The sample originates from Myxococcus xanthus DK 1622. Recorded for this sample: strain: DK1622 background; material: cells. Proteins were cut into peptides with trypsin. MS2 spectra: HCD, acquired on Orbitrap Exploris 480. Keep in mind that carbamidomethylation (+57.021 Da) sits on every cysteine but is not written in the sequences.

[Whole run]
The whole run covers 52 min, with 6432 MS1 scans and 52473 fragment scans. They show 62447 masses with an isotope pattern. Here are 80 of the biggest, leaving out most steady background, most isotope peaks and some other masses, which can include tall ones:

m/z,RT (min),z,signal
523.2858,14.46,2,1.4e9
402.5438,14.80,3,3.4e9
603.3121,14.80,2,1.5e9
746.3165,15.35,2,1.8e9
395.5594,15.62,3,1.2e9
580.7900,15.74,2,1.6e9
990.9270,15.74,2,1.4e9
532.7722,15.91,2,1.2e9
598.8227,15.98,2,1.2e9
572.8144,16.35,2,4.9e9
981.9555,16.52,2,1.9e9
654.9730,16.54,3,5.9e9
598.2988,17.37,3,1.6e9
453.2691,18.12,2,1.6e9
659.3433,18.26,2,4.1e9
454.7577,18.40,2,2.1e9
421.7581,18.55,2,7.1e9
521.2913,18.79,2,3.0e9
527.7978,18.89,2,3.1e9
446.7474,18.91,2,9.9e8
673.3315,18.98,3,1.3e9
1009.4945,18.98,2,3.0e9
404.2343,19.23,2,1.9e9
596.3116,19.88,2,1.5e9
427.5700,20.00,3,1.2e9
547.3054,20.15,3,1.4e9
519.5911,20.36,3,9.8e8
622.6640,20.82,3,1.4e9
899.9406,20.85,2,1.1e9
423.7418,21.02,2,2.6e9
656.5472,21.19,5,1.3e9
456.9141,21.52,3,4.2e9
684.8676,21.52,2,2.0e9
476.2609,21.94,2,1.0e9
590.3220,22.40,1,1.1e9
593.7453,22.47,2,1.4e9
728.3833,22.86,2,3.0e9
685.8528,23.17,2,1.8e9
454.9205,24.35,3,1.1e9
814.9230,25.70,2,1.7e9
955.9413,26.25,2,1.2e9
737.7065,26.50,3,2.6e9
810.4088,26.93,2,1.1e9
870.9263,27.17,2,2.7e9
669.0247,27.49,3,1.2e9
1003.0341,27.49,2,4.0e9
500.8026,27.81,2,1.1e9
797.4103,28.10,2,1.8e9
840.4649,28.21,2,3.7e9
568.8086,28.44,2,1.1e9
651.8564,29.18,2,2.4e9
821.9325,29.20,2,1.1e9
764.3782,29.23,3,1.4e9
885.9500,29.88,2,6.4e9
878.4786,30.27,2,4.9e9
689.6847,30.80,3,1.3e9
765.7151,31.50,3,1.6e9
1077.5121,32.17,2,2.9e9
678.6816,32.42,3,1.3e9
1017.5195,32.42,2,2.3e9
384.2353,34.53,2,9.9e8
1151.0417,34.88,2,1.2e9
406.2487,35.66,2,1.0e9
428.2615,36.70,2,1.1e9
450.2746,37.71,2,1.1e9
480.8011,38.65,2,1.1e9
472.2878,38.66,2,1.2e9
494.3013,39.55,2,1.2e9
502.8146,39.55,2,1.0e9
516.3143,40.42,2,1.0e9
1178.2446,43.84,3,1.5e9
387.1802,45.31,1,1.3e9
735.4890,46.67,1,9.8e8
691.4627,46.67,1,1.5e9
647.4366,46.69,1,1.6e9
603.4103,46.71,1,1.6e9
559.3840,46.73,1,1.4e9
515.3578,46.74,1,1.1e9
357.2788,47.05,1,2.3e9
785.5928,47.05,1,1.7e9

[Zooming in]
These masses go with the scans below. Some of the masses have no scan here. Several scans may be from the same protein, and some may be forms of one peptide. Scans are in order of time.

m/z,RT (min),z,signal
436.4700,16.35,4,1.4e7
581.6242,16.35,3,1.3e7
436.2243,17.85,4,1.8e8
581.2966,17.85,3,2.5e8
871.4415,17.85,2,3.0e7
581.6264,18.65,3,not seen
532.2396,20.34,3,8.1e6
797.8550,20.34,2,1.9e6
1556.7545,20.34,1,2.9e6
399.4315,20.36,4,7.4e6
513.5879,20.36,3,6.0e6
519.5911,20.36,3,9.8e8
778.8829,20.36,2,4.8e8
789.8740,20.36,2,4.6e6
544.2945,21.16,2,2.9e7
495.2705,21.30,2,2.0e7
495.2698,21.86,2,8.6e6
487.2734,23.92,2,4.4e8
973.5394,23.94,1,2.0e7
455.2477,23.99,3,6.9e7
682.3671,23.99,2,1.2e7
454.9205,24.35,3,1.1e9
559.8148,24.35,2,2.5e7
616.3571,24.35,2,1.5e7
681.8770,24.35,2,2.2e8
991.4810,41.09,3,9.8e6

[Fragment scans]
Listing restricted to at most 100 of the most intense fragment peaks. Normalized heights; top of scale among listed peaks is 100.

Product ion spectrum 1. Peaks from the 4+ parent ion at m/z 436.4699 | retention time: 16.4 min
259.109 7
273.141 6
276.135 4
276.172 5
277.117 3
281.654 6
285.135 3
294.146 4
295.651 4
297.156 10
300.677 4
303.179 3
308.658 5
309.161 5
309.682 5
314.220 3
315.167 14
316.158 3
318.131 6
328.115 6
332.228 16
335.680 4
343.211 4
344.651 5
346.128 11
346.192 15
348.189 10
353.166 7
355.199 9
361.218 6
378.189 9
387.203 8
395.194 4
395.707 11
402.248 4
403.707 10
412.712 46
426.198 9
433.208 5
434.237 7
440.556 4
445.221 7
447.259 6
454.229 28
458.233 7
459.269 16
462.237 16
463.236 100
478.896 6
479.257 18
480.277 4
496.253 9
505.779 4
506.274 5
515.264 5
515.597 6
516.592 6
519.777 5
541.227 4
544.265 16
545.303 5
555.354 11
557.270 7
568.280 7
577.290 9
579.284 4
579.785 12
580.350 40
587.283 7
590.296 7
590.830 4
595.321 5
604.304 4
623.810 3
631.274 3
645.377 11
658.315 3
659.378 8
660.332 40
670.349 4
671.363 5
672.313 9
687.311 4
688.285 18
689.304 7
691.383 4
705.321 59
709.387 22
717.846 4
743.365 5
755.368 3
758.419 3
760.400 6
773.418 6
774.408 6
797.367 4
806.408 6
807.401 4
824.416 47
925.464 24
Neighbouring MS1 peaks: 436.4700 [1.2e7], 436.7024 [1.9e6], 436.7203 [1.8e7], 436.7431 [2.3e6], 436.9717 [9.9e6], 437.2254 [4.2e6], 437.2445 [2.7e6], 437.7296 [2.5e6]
Peaks accounted for: y3 at 332.23, y5 at 580.35, y6 at 709.39, y6²⁺ at 355.20, y7 at 824.42, y7²⁺ at 412.71, y8 at 925.46, y8²⁺ at 463.24, y8³⁺ at 309.16, y9²⁺ at 519.78, y10²⁺ at 577.29, b3 at 315.17, b4 at 462.24, b5 at 590.30, b5²⁺ at 295.65, b6 at 705.32, b6²⁺ at 353.17, y3-H2O at 314.22, y6-H2O at 691.38, y6-H2O²⁺ at 346.19, y7-H2O at 806.41, y7-NH3 at 807.40, y7-H2O²⁺ at 403.71, y8-H2O²⁺ at 454.23, y10-H2O²⁺ at 568.28, b3-H2O at 297.16, b6-H2O at 687.31, b6-NH3 at 688.29, b6-NH3²⁺ at 344.65, a4 at 434.24, int(EF-H2O) at 259.11, int(FQ) at 276.14, int(FK) at 276.17, int(EF) at 277.12, int(TN(deam)E-H2O) at 328.12, int(TN(deam)E) at 346.13
Top hit: GKEFQDITN(deam)ETFKGK
Match probability: 0.99
Next best: none
Source protein: Alkyl hydroperoxide reductase C (ahpC, Q1DC07)

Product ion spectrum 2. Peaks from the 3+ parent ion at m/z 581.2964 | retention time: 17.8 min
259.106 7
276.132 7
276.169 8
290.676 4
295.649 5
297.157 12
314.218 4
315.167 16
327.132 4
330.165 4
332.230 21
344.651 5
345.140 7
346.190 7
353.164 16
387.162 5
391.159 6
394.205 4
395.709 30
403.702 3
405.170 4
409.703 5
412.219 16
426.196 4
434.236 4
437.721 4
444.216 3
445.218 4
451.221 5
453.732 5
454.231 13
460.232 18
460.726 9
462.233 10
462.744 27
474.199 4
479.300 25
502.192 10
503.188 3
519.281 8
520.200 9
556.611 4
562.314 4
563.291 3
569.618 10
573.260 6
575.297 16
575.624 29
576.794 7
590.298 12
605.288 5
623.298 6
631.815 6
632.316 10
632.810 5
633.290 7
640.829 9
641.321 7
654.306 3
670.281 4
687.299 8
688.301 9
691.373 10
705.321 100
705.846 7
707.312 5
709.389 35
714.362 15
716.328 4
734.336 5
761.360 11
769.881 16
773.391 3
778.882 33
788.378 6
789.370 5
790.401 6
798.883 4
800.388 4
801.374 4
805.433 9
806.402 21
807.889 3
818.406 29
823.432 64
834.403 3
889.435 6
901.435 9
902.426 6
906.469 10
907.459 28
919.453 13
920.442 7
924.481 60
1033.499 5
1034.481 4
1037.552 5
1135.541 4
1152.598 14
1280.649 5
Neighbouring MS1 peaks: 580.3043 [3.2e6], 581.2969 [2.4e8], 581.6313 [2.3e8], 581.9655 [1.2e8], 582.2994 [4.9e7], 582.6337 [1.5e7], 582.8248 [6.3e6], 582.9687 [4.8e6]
Relative to scan 1, the neutral mass is about 0.98 Da lighter. Shared peaks include that scan's b3, b4, b5, b5²⁺, b6, b6²⁺, y3 and y6. Shifted by that mass, divided by the ion's charge: scan 1's y7 to 823.43, y7²⁺ to 412.22, y8 to 924.48, y8²⁺ to 462.74, y9²⁺ to 519.28.
Peaks accounted for: y3 at 332.23, y4 at 479.30, y5²⁺ at 290.68, y6 at 709.39, y7 at 823.43, y7²⁺ at 412.22, y8 at 924.48, y8²⁺ at 462.74, y9 at 1037.55, y9²⁺ at 519.28, y10 at 1152.60, y10²⁺ at 576.79, y11 at 1280.65, y11²⁺ at 640.83, y12²⁺ at 714.36, y13²⁺ at 778.88, b3 at 315.17, b4 at 462.23, b5 at 590.30, b5²⁺ at 295.65, b6 at 705.32, b6²⁺ at 353.16, b7 at 818.41, b7²⁺ at 409.70, b8 at 919.45, b8²⁺ at 460.23, b9 at 1033.50, b13²⁺ at 769.88, y3-H2O at 314.22, y6-H2O at 691.37, y6-H2O²⁺ at 346.19, y7-NH3 at 806.40, y7-NH3²⁺ at 403.70, y8-H2O at 906.47, y8-NH3 at 907.46, y8-H2O²⁺ at 453.73, y8-NH3²⁺ at 454.23, y11-H2O²⁺ at 631.82, y11-NH3²⁺ at 632.32, y12-NH3²⁺ at 705.85, b3-H2O at 297.16, b5-NH3 at 573.26, b6-NH3 at 688.30, b6-NH3²⁺ at 344.65, b7-H2O at 800.39, b7-NH3 at 801.37, b8-H2O at 901.44, b8-NH3 at 902.43, b8-H2O²⁺ at 451.22, b11-H2O²⁺ at 623.30, b13-NH3²⁺ at 761.36, parent-H2O³⁺ at 575.30, parent-NH3³⁺ at 575.62, int(FQ) at 276.13, int(FK) at 276.17, int(TNE-H2O) at 327.13, int(DIT) at 330.17, int(TNE) at 345.14, int(FQD) at 391.16
Top hit: GKEFQDITNETFKGK
Match probability: 0.99
Next best: none
Source protein: Alkyl hydroperoxide reductase C (ahpC, Q1DC07)

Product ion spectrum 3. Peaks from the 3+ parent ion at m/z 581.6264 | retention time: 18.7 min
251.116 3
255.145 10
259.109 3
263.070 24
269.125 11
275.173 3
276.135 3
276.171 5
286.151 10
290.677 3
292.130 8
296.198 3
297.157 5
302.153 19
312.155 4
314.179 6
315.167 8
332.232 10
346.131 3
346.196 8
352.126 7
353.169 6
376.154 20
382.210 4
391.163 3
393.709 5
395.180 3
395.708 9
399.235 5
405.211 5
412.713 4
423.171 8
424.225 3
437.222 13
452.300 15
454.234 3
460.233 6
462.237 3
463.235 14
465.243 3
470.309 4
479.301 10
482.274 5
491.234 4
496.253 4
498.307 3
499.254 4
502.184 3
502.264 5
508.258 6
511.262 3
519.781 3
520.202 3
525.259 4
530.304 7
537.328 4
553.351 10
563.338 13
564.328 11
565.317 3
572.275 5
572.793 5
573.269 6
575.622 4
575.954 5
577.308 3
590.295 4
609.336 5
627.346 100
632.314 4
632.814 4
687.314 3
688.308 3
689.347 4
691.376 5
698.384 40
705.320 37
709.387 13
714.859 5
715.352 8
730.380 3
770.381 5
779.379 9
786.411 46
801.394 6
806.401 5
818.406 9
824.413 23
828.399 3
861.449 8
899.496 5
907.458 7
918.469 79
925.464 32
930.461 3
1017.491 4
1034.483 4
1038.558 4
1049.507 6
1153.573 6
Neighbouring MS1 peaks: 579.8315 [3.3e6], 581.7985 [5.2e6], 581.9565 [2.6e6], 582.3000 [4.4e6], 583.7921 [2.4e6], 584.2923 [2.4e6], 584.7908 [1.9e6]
Same neutral mass as scan 1, at another charge, but 2 min later. Shared peaks include that scan's b6²⁺, y3, y6, y7, y7²⁺, y8, y8²⁺ and y9²⁺.
Peaks accounted for: y3 at 332.23, y4 at 479.30, y5²⁺ at 290.68, y6 at 709.39, y7 at 824.41, y7²⁺ at 412.71, y8 at 925.46, y8²⁺ at 463.24, y9 at 1038.56, y9²⁺ at 519.78, y10 at 1153.57, y12²⁺ at 714.86, y13²⁺ at 779.38, b3 at 315.17, b4 at 462.24, b5 at 590.30, b6 at 705.32, b6²⁺ at 353.17, b7 at 818.41, b8²⁺ at 460.23, b9 at 1034.48, b13²⁺ at 770.38, y6-H2O at 691.38, y6-H2O²⁺ at 346.20, y7-H2O at 806.40, y8-H2O at 907.46, y8-H2O²⁺ at 454.23, y9-NH3²⁺ at 511.26, y11-H2O²⁺ at 632.31, y11-NH3²⁺ at 632.81, b3-H2O at 297.16, b5-H2O at 572.28, b5-NH3 at 573.27, b6-H2O at 687.31, b7-NH3 at 801.39, parent-H2O³⁺ at 575.62, parent-NH3³⁺ at 575.95, int(FQD) at 391.16, int(KEF) at 405.21, int(EFQD) at 520.20
Top hit: GKEFQDITN(deam)ETFKGK
Match probability: 0.99
Next best: none
Source protein: Alkyl hydroperoxide reductase C (ahpC, Q1DC07)

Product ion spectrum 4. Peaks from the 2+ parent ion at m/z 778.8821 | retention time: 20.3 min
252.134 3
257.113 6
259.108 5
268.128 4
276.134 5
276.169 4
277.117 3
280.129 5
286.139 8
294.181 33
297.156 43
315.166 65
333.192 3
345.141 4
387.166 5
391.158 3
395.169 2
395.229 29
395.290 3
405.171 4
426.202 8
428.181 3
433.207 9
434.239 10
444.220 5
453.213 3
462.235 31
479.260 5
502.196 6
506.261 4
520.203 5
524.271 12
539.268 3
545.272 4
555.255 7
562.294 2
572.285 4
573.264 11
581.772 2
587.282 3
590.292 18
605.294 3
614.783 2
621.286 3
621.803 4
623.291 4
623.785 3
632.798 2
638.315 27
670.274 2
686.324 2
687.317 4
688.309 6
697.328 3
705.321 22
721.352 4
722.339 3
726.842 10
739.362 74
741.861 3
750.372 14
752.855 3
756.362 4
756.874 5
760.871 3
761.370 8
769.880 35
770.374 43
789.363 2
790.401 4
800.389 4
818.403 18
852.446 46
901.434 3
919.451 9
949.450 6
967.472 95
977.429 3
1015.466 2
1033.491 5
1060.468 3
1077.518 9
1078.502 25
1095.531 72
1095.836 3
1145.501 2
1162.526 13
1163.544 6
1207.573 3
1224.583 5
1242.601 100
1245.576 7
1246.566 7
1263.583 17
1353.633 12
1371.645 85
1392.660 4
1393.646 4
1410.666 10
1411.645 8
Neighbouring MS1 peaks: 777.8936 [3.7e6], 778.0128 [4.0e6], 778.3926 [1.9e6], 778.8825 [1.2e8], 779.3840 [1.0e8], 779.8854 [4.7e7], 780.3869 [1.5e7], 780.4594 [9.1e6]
Against scan 2, this peptide measures about 185.12 Da lighter. Shared peaks include scan 2's b3, b4, b5, b6, b7, b8 and b9. Shifted by that mass: that scan's y4 to 294.18 (y2 here), y6 to 524.27 (y4 here), y7 to 638.32 (y5 here), y8 to 739.36 (y6 here), y9 to 852.45 (y7 here).
Peaks accounted for: y2 at 294.18, y3 at 395.23, y4 at 524.27, y5 at 638.32, y6 at 739.36, y7 at 852.45, y8 at 967.47, y9 at 1095.53, y10 at 1242.60, y10²⁺ at 621.80, y11 at 1371.65, y11²⁺ at 686.32, y12²⁺ at 750.37, b3 at 315.17, b4 at 462.24, b5 at 590.29, b6 at 705.32, b7 at 818.40, b8 at 919.45, b9 at 1033.49, b10 at 1162.53, b10²⁺ at 581.77, b11 at 1263.58, y2-H2O at 276.17, y4-H2O at 506.26, y5-NH3 at 621.29, y6-H2O at 721.35, y6-NH3 at 722.34, y9-H2O at 1077.52, y9-NH3 at 1078.50, y9-H2O²⁺ at 539.27, y10-H2O at 1224.58, y11-H2O at 1353.63, y12-NH3²⁺ at 741.86, b3-H2O at 297.16, b4-H2O at 444.22, b5-H2O at 572.29, b5-NH3 at 573.26, b7-H2O at 800.39, b8-H2O at 901.43, b10-NH3 at 1145.50, b11-H2O at 1245.58, b11-NH3 at 1246.57, b11-H2O²⁺ at 623.29, b11-NH3²⁺ at 623.79, a4 at 434.24, a5 at 562.29, parent-H2O²⁺ at 769.88, parent-NH3²⁺ at 770.37, int(EF-H2O) at 259.11, int(FQ) at 276.13, int(EF) at 277.12, int(TNE) at 345.14, int(FQD) at 391.16, int(EFQD) at 520.20
Top hit: GKEFQDITNETFK
Match probability: 0.99
Next best: none
Source protein: Alkyl hydroperoxide reductase C (ahpC, Q1DC07)

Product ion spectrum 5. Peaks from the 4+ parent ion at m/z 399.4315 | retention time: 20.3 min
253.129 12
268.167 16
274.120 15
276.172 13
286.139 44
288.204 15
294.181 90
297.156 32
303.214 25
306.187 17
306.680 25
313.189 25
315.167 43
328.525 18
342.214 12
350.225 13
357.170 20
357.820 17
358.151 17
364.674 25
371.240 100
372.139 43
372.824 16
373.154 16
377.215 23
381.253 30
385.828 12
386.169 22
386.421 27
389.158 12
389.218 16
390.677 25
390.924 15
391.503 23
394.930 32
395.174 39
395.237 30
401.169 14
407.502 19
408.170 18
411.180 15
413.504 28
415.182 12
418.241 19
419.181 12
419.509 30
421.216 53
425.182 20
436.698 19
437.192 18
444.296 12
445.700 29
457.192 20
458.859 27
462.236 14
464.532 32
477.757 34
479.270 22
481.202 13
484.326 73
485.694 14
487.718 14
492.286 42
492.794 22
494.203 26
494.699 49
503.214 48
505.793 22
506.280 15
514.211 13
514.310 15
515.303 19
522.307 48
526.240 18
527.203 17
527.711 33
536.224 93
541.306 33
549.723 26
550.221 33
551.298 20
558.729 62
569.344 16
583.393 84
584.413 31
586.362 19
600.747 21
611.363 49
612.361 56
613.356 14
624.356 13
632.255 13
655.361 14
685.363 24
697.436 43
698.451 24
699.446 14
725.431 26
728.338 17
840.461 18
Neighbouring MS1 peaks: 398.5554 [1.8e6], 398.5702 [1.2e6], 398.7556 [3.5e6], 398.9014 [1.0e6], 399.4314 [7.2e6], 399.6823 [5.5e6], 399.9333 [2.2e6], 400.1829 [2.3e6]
Compared with scan 4, the neutral mass is about 37.95 Da heavier. Shared peaks include scan 4's b3, b4 and y2. Shifted by that mass, divided by the ion's charge: that scan's b10²⁺ to 600.75.
Peaks accounted for: y2 at 294.18, y8²⁺ at 503.21, b3 at 315.17, b4 at 462.24, b6²⁺ at 372.14, b9²⁺ at 536.22, b10²⁺ at 600.75, y2-H2O at 276.17, y3-H2O at 377.22, y8-NH3²⁺ at 494.70, y9-NH3²⁺ at 558.73, b3-H2O at 297.16, b9-NH3²⁺ at 527.71, parent-H2O⁴⁺ at 394.93, parent-NH3⁴⁺ at 395.17
Top hit: GKEFQDITNETFK and a calcium ion in place of two protons (+37.947 Da), position not fixed by the fragments
Match probability: 0.90
Next best: none
Source protein: Alkyl hydroperoxide reductase C (ahpC, Q1DC07)

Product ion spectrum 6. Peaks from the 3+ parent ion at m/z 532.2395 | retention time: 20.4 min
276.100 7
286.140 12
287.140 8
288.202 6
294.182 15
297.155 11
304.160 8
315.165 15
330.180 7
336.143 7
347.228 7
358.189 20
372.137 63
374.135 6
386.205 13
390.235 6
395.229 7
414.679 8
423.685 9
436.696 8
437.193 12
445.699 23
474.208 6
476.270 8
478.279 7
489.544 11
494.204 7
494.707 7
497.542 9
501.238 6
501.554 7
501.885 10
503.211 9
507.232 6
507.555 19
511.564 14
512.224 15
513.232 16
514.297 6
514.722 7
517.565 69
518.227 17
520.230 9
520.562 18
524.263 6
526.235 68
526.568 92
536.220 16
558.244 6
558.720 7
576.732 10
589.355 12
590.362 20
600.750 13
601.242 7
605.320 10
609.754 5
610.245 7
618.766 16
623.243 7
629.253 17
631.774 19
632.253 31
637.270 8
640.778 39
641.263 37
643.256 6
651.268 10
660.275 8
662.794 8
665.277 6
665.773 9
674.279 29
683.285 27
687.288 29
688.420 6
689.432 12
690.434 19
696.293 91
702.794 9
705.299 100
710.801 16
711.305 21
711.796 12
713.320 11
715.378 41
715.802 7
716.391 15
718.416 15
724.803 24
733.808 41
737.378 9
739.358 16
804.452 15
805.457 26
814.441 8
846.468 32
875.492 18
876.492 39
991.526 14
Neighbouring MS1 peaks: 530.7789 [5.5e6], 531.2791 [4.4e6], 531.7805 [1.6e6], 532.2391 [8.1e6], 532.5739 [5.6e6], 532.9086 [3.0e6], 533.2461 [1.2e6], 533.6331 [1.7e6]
Same neutral mass as scan 5, in a different charge state and at about the same time. Shared peaks include scan 5's b3, b6²⁺, b9²⁺, b10²⁺, y2 and y8²⁺.
Peaks accounted for: y2 at 294.18, y3 at 395.23, y4 at 524.26, y6 at 739.36, y8²⁺ at 503.21, y10²⁺ at 640.78, y11²⁺ at 705.30, y12³⁺ at 513.23, b3 at 315.17, b6²⁺ at 372.14, b9²⁺ at 536.22, b10²⁺ at 600.75, b11²⁺ at 651.27, b12²⁺ at 724.80, y8-H2O²⁺ at 494.20, y8-NH3²⁺ at 494.71, y9-H2O²⁺ at 558.24, y9-NH3²⁺ at 558.72, y10-H2O²⁺ at 631.77, y10-NH3²⁺ at 632.25, y11-H2O²⁺ at 696.29, b3-H2O at 297.16, b5-NH3²⁺ at 287.14, b12-H2O²⁺ at 715.80, parent-H2O³⁺ at 526.24, parent-NH3³⁺ at 526.57
Top hit: GKEFQDITNETFK plus a calcium ion in place of two protons (+37.947 Da), site not determined
Match probability: 0.90
Next best: none
Source protein: Alkyl hydroperoxide reductase C (ahpC, Q1DC07)

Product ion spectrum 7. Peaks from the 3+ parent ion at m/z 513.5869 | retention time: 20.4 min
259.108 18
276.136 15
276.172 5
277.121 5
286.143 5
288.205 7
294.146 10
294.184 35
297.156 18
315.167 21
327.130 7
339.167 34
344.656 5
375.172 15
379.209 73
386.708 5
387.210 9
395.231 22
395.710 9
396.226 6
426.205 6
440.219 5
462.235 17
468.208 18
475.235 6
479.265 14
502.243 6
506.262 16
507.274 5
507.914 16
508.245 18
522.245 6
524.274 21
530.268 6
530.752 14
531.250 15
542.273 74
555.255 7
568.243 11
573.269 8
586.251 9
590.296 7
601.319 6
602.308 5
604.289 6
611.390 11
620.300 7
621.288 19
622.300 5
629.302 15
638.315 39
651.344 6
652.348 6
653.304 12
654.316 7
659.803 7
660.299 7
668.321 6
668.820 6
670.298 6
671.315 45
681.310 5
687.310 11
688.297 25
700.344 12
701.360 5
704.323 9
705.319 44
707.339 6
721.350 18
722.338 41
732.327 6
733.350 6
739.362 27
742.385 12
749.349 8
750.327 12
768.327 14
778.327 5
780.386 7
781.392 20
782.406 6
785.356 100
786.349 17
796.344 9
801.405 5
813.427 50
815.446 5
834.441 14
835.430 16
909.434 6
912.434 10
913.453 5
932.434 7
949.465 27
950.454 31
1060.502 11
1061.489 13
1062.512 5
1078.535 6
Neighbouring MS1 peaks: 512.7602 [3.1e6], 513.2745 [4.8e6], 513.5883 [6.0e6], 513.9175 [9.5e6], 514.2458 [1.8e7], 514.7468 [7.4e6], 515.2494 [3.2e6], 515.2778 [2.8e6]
Relative to scan 4, the neutral mass is about 18.01 Da lighter. The peaks in common include that scan's b3, b4, b5, b6, y2, y3, y4 and y5. Moved by the same mass: scan 4's y6 to 721.35, y7 to 834.44, y8 to 949.47.
Peaks accounted for: y2 at 294.18, y3 at 395.23, y4 at 524.27, y5 at 638.32, y6 at 721.35, y7 at 834.44, y8 at 949.47, y8²⁺ at 475.24, b3 at 315.17, b4 at 462.24, b5 at 590.30, b6 at 705.32, b9²⁺ at 508.25, y2-H2O at 276.17, y4-H2O at 506.26, y5-H2O at 620.30, y5-NH3 at 621.29, y6-NH3 at 704.32, y8-NH3 at 932.43, y9-NH3 at 1060.50, y9-H2O²⁺ at 530.27, y9-NH3²⁺ at 530.75, y10-NH3²⁺ at 604.29, y11-H2O²⁺ at 668.32, b3-H2O at 297.16, b5-NH3 at 573.27, b6-H2O at 687.31, b6-NH3 at 688.30, b6-NH3²⁺ at 344.66, parent-NH3³⁺ at 507.91, int(T(-h2o)NE) at 327.13, y9-NH3²⁺ iso1 at 531.25, y11-H2O²⁺ iso1 at 668.82
Top hit: GKEFQDIT(-h2o)NETFK
Match probability: 0.75
Next best: none
Source protein: Alkyl hydroperoxide reductase C (ahpC, Q1DC07), if the peptide is right

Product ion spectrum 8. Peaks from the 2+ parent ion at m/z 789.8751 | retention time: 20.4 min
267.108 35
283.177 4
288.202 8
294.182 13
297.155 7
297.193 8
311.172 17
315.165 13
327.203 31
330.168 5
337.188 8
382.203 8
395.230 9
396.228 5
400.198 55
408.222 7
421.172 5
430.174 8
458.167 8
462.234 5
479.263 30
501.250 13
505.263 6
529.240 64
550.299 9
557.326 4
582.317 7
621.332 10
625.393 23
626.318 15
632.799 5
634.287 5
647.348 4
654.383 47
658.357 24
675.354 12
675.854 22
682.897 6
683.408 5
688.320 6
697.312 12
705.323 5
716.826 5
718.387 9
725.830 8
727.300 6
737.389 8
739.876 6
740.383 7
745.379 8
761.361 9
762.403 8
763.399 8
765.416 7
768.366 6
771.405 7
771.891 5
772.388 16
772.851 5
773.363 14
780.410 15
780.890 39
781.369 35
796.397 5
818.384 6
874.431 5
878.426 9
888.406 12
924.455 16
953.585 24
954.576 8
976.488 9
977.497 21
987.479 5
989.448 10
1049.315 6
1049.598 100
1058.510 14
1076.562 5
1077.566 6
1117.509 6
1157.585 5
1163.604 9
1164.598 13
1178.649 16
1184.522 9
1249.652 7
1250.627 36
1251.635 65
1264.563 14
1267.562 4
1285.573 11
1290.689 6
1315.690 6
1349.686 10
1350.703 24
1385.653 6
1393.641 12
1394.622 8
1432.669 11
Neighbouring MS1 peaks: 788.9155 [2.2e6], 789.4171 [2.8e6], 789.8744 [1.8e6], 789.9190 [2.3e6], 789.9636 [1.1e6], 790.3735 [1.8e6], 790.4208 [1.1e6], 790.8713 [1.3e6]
Peaks accounted for: y2 at 294.18, y3 at 395.23, y7 at 874.43, y8 at 989.45, y9 at 1117.51, y10 at 1264.56, y10²⁺ at 632.80, y11 at 1393.64, y11²⁺ at 697.31, y12²⁺ at 761.36, b3 at 315.17, b4 at 462.23, b6 at 705.32, b10 at 1184.52, b11 at 1285.57, b12²⁺ at 716.83, y11-H2O²⁺ at 688.32, b3-H2O at 297.16, b11-H2O at 1267.56, b11-H2O²⁺ at 634.29, parent-NH3²⁺ at 781.37
Top hit: GKEFQDITNETFK, carrying a sodium ion in place of a proton (+21.982 Da) at an undetermined site
Match probability: 0.40
Next best: none
Source protein: Alkyl hydroperoxide reductase C (ahpC, Q1DC07), if the peptide is right

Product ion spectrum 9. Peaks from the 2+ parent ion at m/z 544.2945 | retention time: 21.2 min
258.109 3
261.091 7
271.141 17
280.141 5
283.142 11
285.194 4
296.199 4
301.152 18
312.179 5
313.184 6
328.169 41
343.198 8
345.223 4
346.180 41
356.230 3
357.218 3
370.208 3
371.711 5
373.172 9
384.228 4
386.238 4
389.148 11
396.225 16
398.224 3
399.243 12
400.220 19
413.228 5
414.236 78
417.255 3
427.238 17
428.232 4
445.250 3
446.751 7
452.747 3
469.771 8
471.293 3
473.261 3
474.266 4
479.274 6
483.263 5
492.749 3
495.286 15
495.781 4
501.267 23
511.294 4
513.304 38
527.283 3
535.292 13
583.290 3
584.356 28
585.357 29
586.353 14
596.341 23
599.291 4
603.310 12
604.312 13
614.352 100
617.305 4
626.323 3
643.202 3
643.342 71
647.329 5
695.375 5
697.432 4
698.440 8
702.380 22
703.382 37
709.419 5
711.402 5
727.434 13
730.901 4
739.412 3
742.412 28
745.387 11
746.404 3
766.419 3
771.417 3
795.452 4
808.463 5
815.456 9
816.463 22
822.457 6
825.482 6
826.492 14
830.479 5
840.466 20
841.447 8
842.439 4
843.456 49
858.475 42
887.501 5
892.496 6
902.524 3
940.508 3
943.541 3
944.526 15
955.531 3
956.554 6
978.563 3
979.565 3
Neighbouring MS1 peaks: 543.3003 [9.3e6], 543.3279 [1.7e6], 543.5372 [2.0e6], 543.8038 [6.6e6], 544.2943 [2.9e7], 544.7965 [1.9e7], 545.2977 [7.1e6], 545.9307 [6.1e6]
Peaks accounted for: y3 at 343.20, y4 at 471.29, y6 at 643.34, y7 at 742.41, y7²⁺ at 371.71, y8 at 843.46, y9 at 956.55, b3 at 346.18, b4 at 445.25, b6 at 617.31, b7 at 745.39, b8 at 858.48, b9 at 955.53, y6-NH3 at 626.32, y8-H2O²⁺ at 413.23, y9-H2O²⁺ at 469.77, b3-H2O at 328.17, b4-H2O at 427.24, b6-H2O at 599.29, b8-H2O at 840.47, b8-NH3 at 841.45, a4 at 417.26, a8 at 830.48, parent-H2O²⁺ at 535.29, int(GDK) at 301.15, int(TVGD) at 373.17, int(VGDK) at 400.22, int(GDKI) at 414.24
Top hit: MLTVGDKIPN
Match probability: 0.99
Next best: none
Source protein: Alkyl hydroperoxide reductase C (ahpC, Q1DC07)

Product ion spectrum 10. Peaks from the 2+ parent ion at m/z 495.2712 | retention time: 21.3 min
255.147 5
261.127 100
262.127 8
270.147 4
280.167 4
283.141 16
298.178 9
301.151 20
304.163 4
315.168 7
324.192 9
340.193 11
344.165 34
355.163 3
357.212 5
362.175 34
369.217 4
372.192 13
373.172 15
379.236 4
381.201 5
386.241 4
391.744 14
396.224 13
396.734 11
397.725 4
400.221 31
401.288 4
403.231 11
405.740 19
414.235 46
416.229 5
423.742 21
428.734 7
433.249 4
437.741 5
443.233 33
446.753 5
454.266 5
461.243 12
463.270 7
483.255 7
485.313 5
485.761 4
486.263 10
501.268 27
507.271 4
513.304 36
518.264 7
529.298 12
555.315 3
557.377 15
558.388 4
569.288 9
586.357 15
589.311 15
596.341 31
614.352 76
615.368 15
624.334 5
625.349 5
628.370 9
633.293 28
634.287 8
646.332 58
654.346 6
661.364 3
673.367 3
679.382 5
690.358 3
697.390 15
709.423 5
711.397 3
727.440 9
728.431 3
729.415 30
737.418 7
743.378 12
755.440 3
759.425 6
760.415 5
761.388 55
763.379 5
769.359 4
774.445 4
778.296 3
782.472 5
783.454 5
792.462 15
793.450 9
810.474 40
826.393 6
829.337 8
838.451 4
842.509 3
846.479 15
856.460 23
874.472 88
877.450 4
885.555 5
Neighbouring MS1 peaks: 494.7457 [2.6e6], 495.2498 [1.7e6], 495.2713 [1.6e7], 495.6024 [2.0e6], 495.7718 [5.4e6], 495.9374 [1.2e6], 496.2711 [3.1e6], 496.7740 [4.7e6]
Peaks accounted for: y5 at 529.30, y6 at 628.37, y7 at 729.42, b2 at 261.13, b3 at 362.18, b4 at 461.24, b5 at 518.26, b6 at 633.29, b7 at 761.39, b7²⁺ at 381.20, b8 at 874.47, b8²⁺ at 437.74, y4-H2O at 454.27, y7-H2O at 711.40, b3-CH4SO at 298.18, b3-H2O at 344.17, b4-H2O at 443.23, b7-CH4SO at 697.39, b7-H2O at 743.38, b7-H2O²⁺ at 372.19, b8-CH4SO at 810.47, b8-H2O at 856.46, b8-H2O²⁺ at 428.73, a4 at 433.25, a8 at 846.48, parent-CH4SO²⁺ at 463.27, parent-H2O²⁺ at 486.26, int(GDK) at 301.15, int(DKI) at 357.21, int(TVGD) at 373.17, int(VGDK) at 400.22, int(GDKI) at 414.24
Top hit: M(ox)LTVGDKIP
Match probability: 0.99
Next best: none
Source protein: Alkyl hydroperoxide reductase C (ahpC, Q1DC07)

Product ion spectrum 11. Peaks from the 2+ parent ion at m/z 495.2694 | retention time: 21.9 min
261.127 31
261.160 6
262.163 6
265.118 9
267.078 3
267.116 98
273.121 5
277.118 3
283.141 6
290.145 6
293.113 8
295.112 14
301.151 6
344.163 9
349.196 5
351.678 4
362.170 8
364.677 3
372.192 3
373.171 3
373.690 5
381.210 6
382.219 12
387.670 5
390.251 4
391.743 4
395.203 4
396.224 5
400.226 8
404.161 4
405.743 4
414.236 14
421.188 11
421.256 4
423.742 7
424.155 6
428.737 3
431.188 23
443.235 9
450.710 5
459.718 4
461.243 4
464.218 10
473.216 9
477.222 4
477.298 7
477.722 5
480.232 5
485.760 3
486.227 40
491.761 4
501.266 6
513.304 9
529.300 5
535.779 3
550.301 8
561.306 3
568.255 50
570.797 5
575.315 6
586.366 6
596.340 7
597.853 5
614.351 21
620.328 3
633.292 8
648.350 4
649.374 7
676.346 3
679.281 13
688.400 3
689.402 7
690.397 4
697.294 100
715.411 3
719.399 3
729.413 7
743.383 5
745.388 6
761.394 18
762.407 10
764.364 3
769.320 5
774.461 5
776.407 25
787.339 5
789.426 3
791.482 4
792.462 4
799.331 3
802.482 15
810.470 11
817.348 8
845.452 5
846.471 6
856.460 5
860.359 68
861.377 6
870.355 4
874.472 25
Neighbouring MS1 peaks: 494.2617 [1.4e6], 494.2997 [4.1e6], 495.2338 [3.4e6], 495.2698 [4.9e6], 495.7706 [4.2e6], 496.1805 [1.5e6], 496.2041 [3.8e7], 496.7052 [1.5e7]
The same precursor as scan 10. Shared peaks include scan 10's b2, b3, b4, b6, b7, b8, y5 and y7.
Peaks accounted for: y5 at 529.30, y7 at 729.41, b2 at 261.13, b3 at 362.17, b4 at 461.24, b6 at 633.29, b7 at 761.39, b8 at 874.47, b3-H2O at 344.16, b4-H2O at 443.24, b7-H2O at 743.38, b7-H2O²⁺ at 372.19, b8-CH4SO at 810.47, b8-H2O at 856.46, b8-H2O²⁺ at 428.74, a8 at 846.47
Top hit: M(ox)LTVGDKIP
Match probability: 0.70
Next best: none
Source protein: Alkyl hydroperoxide reductase C (ahpC, Q1DC07), if the peptide is right

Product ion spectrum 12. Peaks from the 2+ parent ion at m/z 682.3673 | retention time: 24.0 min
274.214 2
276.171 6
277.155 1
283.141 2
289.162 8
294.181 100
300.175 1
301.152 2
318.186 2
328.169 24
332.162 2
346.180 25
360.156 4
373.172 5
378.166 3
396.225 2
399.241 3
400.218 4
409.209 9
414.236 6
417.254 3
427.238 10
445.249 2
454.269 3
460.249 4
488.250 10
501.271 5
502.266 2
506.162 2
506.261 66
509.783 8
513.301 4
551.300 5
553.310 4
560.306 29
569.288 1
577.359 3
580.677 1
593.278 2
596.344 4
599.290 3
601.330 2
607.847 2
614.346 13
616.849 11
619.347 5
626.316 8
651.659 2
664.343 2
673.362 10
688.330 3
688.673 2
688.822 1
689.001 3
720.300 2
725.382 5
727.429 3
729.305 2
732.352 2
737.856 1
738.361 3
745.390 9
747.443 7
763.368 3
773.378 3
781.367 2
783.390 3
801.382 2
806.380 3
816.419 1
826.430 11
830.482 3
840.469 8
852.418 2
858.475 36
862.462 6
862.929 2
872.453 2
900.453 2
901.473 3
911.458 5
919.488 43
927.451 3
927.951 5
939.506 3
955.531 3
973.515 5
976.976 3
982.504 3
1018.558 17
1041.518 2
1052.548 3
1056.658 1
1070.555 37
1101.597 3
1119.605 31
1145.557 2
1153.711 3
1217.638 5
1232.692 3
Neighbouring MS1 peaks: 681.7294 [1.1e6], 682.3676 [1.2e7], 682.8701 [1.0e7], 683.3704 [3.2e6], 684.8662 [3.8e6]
Relative to scan 9, this peptide measures about 276.15 Da heavier. Recurring here: that scan's b3, b4, b7, b8 and b9. Moved by the same mass, divided by the ion's charge: that scan's y3 to 619.35 (y5 here), y4 to 747.44 (y6 here), y6 to 919.49 (y8 here), y7 to 1018.56 (y9 here), y7²⁺ to 509.78 (y9²⁺ here).
Peaks accounted for: y2 at 294.18, y3 at 409.21, y4 at 506.26, y5 at 619.35, y6 at 747.44, y7 at 862.46, y8 at 919.49, y8²⁺ at 460.25, y9 at 1018.56, y9²⁺ at 509.78, y10 at 1119.61, y10²⁺ at 560.31, y11 at 1232.69, y11²⁺ at 616.85, b3 at 346.18, b4 at 445.25, b5 at 502.27, b7 at 745.39, b8 at 858.48, b9 at 955.53, b10 at 1070.56, y2-H2O at 276.17, y2-NH3 at 277.16, y4-H2O at 488.25, y8-H2O at 901.47, y9-NH3²⁺ at 501.27, y10-H2O at 1101.60, y10-H2O²⁺ at 551.30, y11-H2O²⁺ at 607.85, b3-H2O at 328.17, b4-H2O at 427.24, b6-H2O at 599.29, b8-H2O at 840.47, b10-H2O at 1052.55, a3 at 318.19, a4 at 417.25, a8 at 830.48, parent-H2O²⁺ at 673.36, int(GDK) at 301.15, int(PN(deam)F) at 360.16, int(TVGD) at 373.17, int(VGDK) at 400.22, int(GDKI) at 414.24, int(DKIP) at 454.27
Top hit: MLTVGDKIPN(deam)FK
Match probability: 0.99
Next best: none
Source protein: Alkyl hydroperoxide reductase C (ahpC, Q1DC07)

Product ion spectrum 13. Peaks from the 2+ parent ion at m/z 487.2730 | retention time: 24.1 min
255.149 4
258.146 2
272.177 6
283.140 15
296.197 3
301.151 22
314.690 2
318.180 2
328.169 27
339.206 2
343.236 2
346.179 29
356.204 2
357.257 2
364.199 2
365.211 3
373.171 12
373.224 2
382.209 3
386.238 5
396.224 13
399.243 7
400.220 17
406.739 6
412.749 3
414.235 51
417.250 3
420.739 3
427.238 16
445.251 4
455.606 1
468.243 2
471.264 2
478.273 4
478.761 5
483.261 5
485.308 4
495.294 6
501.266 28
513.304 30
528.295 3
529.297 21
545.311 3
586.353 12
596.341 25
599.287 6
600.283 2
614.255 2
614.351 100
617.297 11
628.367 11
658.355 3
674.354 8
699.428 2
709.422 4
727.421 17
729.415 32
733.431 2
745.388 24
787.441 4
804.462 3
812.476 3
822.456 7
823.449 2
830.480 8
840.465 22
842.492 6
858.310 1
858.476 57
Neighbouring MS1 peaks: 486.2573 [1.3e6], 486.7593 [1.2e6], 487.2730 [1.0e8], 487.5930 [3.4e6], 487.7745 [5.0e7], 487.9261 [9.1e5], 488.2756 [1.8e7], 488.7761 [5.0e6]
Compared with scan 10, the neutral mass is about 16.00 Da lighter. The peaks in common include scan 10's y5, y6 and y7. Moved by the same mass: that scan's b3 to 346.18, b4 to 445.25, b6 to 617.30, b7 to 745.39, b8 to 858.48.
Peaks accounted for: y5 at 529.30, y6 at 628.37, y6²⁺ at 314.69, y7 at 729.42, y7²⁺ at 365.21, y8 at 842.49, b3 at 346.18, b4 at 445.25, b6 at 617.30, b7 at 745.39, b8 at 858.48, y7-H2O²⁺ at 356.20, y8-H2O²⁺ at 412.75, b3-H2O at 328.17, b4-H2O at 427.24, b6-H2O at 599.29, b7-H2O²⁺ at 364.20, b8-H2O at 840.47, b8-H2O²⁺ at 420.74, a3 at 318.18, a8 at 830.48, parent-H2O²⁺ at 478.27, parent-NH3²⁺ at 478.76, int(TVG) at 258.15, int(GDK) at 301.15, int(TVGD) at 373.17, int(VGDK) at 400.22, int(GDKI) at 414.24
Top hit: MLTVGDKIP
Match probability: 0.99
Next best: none
Source protein: Alkyl hydroperoxide reductase C (ahpC, Q1DC07)

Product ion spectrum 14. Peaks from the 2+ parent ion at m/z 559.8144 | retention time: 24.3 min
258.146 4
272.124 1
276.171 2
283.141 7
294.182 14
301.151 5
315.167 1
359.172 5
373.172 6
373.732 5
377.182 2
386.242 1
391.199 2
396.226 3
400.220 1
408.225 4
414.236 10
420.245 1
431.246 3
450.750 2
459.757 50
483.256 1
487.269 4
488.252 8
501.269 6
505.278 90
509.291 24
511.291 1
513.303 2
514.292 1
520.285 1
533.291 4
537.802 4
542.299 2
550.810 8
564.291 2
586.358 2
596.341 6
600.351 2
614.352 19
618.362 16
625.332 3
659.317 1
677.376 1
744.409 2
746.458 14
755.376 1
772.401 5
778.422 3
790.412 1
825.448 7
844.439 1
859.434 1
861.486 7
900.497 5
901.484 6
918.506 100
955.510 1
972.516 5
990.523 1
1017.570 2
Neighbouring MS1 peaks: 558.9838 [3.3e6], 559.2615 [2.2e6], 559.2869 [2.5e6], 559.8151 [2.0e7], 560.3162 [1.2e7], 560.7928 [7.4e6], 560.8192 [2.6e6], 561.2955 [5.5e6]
Peaks accounted for: y2 at 294.18, y3 at 408.23, y4 at 505.28, y5 at 618.36, y6 at 746.46, y6²⁺ at 373.73, y7 at 861.49, y7²⁺ at 431.25, y8 at 918.51, y8²⁺ at 459.76, y9 at 1017.57, y9²⁺ at 509.29, b3 at 258.15, b4 at 373.17, b5 at 501.27, b6 at 614.35, b8 at 825.45, b9 at 972.52, y2-H2O at 276.17, y3-NH3 at 391.20, y4-H2O at 487.27, y4-NH3 at 488.25, y8-H2O at 900.50, y8-NH3 at 901.48, y8-H2O²⁺ at 450.75, b5-H2O at 483.26, b6-H2O at 596.34, a6 at 586.36, parent-H2O²⁺ at 550.81, int(VGD) at 272.12, int(GDK) at 301.15, int(PNF) at 359.17, int(VGDK) at 400.22, int(GDKI) at 414.24
Top hit: TVGDKIPNFK
Match probability: 0.99
Next best: none
Source protein: Alkyl hydroperoxide reductase C (ahpC, Q1DC07)

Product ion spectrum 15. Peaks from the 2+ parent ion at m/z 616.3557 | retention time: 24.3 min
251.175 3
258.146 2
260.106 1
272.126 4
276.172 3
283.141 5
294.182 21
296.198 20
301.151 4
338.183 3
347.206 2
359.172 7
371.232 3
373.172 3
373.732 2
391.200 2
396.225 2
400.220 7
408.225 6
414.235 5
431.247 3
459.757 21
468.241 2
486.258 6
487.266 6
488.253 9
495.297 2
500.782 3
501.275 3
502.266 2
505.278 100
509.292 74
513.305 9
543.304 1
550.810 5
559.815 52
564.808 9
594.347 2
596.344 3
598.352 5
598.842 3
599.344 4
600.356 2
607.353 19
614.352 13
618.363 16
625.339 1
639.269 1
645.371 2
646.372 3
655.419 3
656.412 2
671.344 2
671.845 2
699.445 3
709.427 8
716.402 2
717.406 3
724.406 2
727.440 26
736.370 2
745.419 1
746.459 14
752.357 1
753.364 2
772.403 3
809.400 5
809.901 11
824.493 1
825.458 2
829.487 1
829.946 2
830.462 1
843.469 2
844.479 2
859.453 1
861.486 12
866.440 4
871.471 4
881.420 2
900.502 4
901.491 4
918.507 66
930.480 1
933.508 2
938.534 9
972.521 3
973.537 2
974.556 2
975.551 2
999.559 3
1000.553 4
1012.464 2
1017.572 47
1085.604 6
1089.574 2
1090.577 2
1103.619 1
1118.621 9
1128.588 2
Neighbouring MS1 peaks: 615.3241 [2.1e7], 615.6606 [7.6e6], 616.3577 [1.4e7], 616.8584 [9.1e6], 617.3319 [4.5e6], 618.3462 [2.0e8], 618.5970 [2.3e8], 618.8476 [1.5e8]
Against scan 14, the neutral mass is about 113.08 Da heavier. The two peak together, so the shorter may have broken off the longer in the ion source. Shared peaks include scan 14's y6, y6²⁺, y7, y7²⁺, y8, y8²⁺, y9 and y9²⁺. Moved by the same mass: scan 14's b3 to 371.23 (b4 here), b4 to 486.26 (b5 here), b5 to 614.35 (b6 here), b6 to 727.44 (b7 here), b8 to 938.53 (b9 here).
Peaks accounted for: y2 at 294.18, y3 at 408.23, y4 at 505.28, y5 at 618.36, y6 at 746.46, y6²⁺ at 373.73, y7 at 861.49, y7²⁺ at 431.25, y8 at 918.51, y8²⁺ at 459.76, y9 at 1017.57, y9²⁺ at 509.29, y10 at 1118.62, y10²⁺ at 559.82, b4 at 371.23, b5 at 486.26, b6 at 614.35, b7 at 727.44, b8 at 824.49, b9 at 938.53, b10 at 1085.60, b10²⁺ at 543.30, y2-H2O at 276.17, y3-NH3 at 391.20, y4-H2O at 487.27, y4-NH3 at 488.25, y7-H2O at 843.47, y8-H2O at 900.50, y9-H2O at 999.56, y9-NH3 at 1000.55, y9-NH3²⁺ at 500.78, y10-H2O²⁺ at 550.81, b3-H2O at 296.20, b6-H2O at 596.34, b7-H2O at 709.43, a7 at 699.45, parent-H2O²⁺ at 607.35, int(TVG) at 258.15, int(VGD) at 272.13, int(GDK) at 301.15, int(PNF) at 359.17, int(TVGD) at 373.17, int(VGDK) at 400.22, int(GDKI) at 414.24
Top hit: LTVGDKIPNFK
Match probability: 0.99
Next best: none
Source protein: Alkyl hydroperoxide reductase C (ahpC, Q1DC07)

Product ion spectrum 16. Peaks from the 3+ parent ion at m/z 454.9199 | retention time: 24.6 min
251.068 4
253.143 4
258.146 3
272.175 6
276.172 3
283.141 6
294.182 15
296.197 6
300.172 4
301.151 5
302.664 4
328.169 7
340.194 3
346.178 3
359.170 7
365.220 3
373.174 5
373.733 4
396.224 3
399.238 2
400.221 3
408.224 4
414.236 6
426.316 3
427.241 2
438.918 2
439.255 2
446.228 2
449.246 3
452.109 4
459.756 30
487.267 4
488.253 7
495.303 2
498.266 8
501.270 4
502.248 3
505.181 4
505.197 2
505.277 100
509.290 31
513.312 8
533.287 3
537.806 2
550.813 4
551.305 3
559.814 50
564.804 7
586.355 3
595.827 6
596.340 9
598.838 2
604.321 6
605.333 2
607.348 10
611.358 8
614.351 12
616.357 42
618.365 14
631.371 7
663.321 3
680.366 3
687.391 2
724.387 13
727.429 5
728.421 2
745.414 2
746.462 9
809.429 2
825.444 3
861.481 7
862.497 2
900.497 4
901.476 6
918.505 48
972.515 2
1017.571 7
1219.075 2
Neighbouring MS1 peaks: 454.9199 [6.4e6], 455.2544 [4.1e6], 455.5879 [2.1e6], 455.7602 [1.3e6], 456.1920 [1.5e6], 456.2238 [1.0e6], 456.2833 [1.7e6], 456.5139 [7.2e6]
Relative to scan 12, the neutral mass is about 0.98 Da lighter. Shared peaks include scan 12's b3 and y2. Shifted by that mass: scan 12's y3 to 408.22, y4 to 505.28, y5 to 618.37, y6 to 746.46, y7 to 861.48.
Peaks accounted for: y2 at 294.18, y3 at 408.22, y4 at 505.28, y4²⁺ at 253.14, y5 at 618.37, y6 at 746.46, y6²⁺ at 373.73, y7 at 861.48, y8 at 918.51, y8²⁺ at 459.76, y9 at 1017.57, y9²⁺ at 509.29, y10²⁺ at 559.81, y11²⁺ at 616.36, b3 at 346.18, y2-H2O at 276.17, y4-H2O at 487.27, y4-NH3 at 488.25, y6-NH3²⁺ at 365.22, y8-H2O at 900.50, y8-NH3 at 901.48, y10-H2O²⁺ at 550.81, y10-NH3²⁺ at 551.31, y11-H2O²⁺ at 607.35, b3-H2O at 328.17, b4-H2O at 427.24, parent-NH3³⁺ at 449.25, int(TVG) at 258.15, int(GDK) at 301.15, int(PNF) at 359.17, int(TVGD) at 373.17, int(VGDK) at 400.22, int(GDKI) at 414.24
Top hit: MLTVGDKIPNFK
Match probability: 0.99
Next best: none
Source protein: Alkyl hydroperoxide reductase C (ahpC, Q1DC07)

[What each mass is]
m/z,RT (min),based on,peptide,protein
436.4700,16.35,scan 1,GKEFQDITN(deam)ETFKGK,ahpC
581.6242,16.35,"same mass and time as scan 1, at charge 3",GKEFQDITN(deam)ETFKGK,ahpC
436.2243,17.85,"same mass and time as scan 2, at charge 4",GKEFQDITNETFKGK,ahpC
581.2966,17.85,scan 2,GKEFQDITNETFKGK,ahpC
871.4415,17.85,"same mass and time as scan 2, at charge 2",GKEFQDITNETFKGK,ahpC
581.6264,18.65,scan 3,GKEFQDITN(deam)ETFKGK,ahpC
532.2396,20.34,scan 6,"GKEFQDITNETFK, carrying a calcium ion in place of two protons (+37.947 Da) at an undetermined site",ahpC
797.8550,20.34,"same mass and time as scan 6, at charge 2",GKEFQDITNETFK with a calcium ion in place of two protons (+37.947 Da); the site is not settled,ahpC
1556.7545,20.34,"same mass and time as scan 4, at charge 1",GKEFQDITNETFK,ahpC
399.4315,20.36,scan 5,"GKEFQDITNETFK, carrying a calcium ion in place of two protons (+37.947 Da) at an undetermined site",ahpC
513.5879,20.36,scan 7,GKEFQDIT(-h2o)NETFK (uncertain),"ahpC, if the peptide is right"
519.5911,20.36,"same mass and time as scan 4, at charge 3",GKEFQDITNETFK,ahpC
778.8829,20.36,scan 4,GKEFQDITNETFK,ahpC
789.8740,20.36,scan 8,GKEFQDITNETFK with a sodium ion in place of a proton (+21.982 Da) (unlocalised) (only a guess),"ahpC, if the peptide is right"
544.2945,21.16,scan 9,MLTVGDKIPN,ahpC
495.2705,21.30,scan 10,M(ox)LTVGDKIP,ahpC
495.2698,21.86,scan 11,M(ox)LTVGDKIP (uncertain),"ahpC, if the peptide is right"
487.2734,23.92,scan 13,MLTVGDKIP,ahpC
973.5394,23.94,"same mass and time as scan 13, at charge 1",MLTVGDKIP,ahpC
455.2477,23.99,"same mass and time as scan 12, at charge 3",MLTVGDKIPN(deam)FK,ahpC
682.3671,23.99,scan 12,MLTVGDKIPN(deam)FK,ahpC
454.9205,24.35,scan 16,MLTVGDKIPNFK,ahpC
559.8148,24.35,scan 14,TVGDKIPNFK,ahpC
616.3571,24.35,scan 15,LTVGDKIPNFK,ahpC
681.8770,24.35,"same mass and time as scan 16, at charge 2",MLTVGDKIPNFK,ahpC
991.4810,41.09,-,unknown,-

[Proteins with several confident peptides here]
- Scans 1, 2, 3, 4, 5, 6, 9, 10, 12, 13, 14, 15 and 16: 7 peptides of Alkyl hydroperoxide reductase C (ahpC, Q1DC07). These scans cover residues 1-12 and 22-36 of its 184 residues. Scans 7, 8 and 11 may belong here too.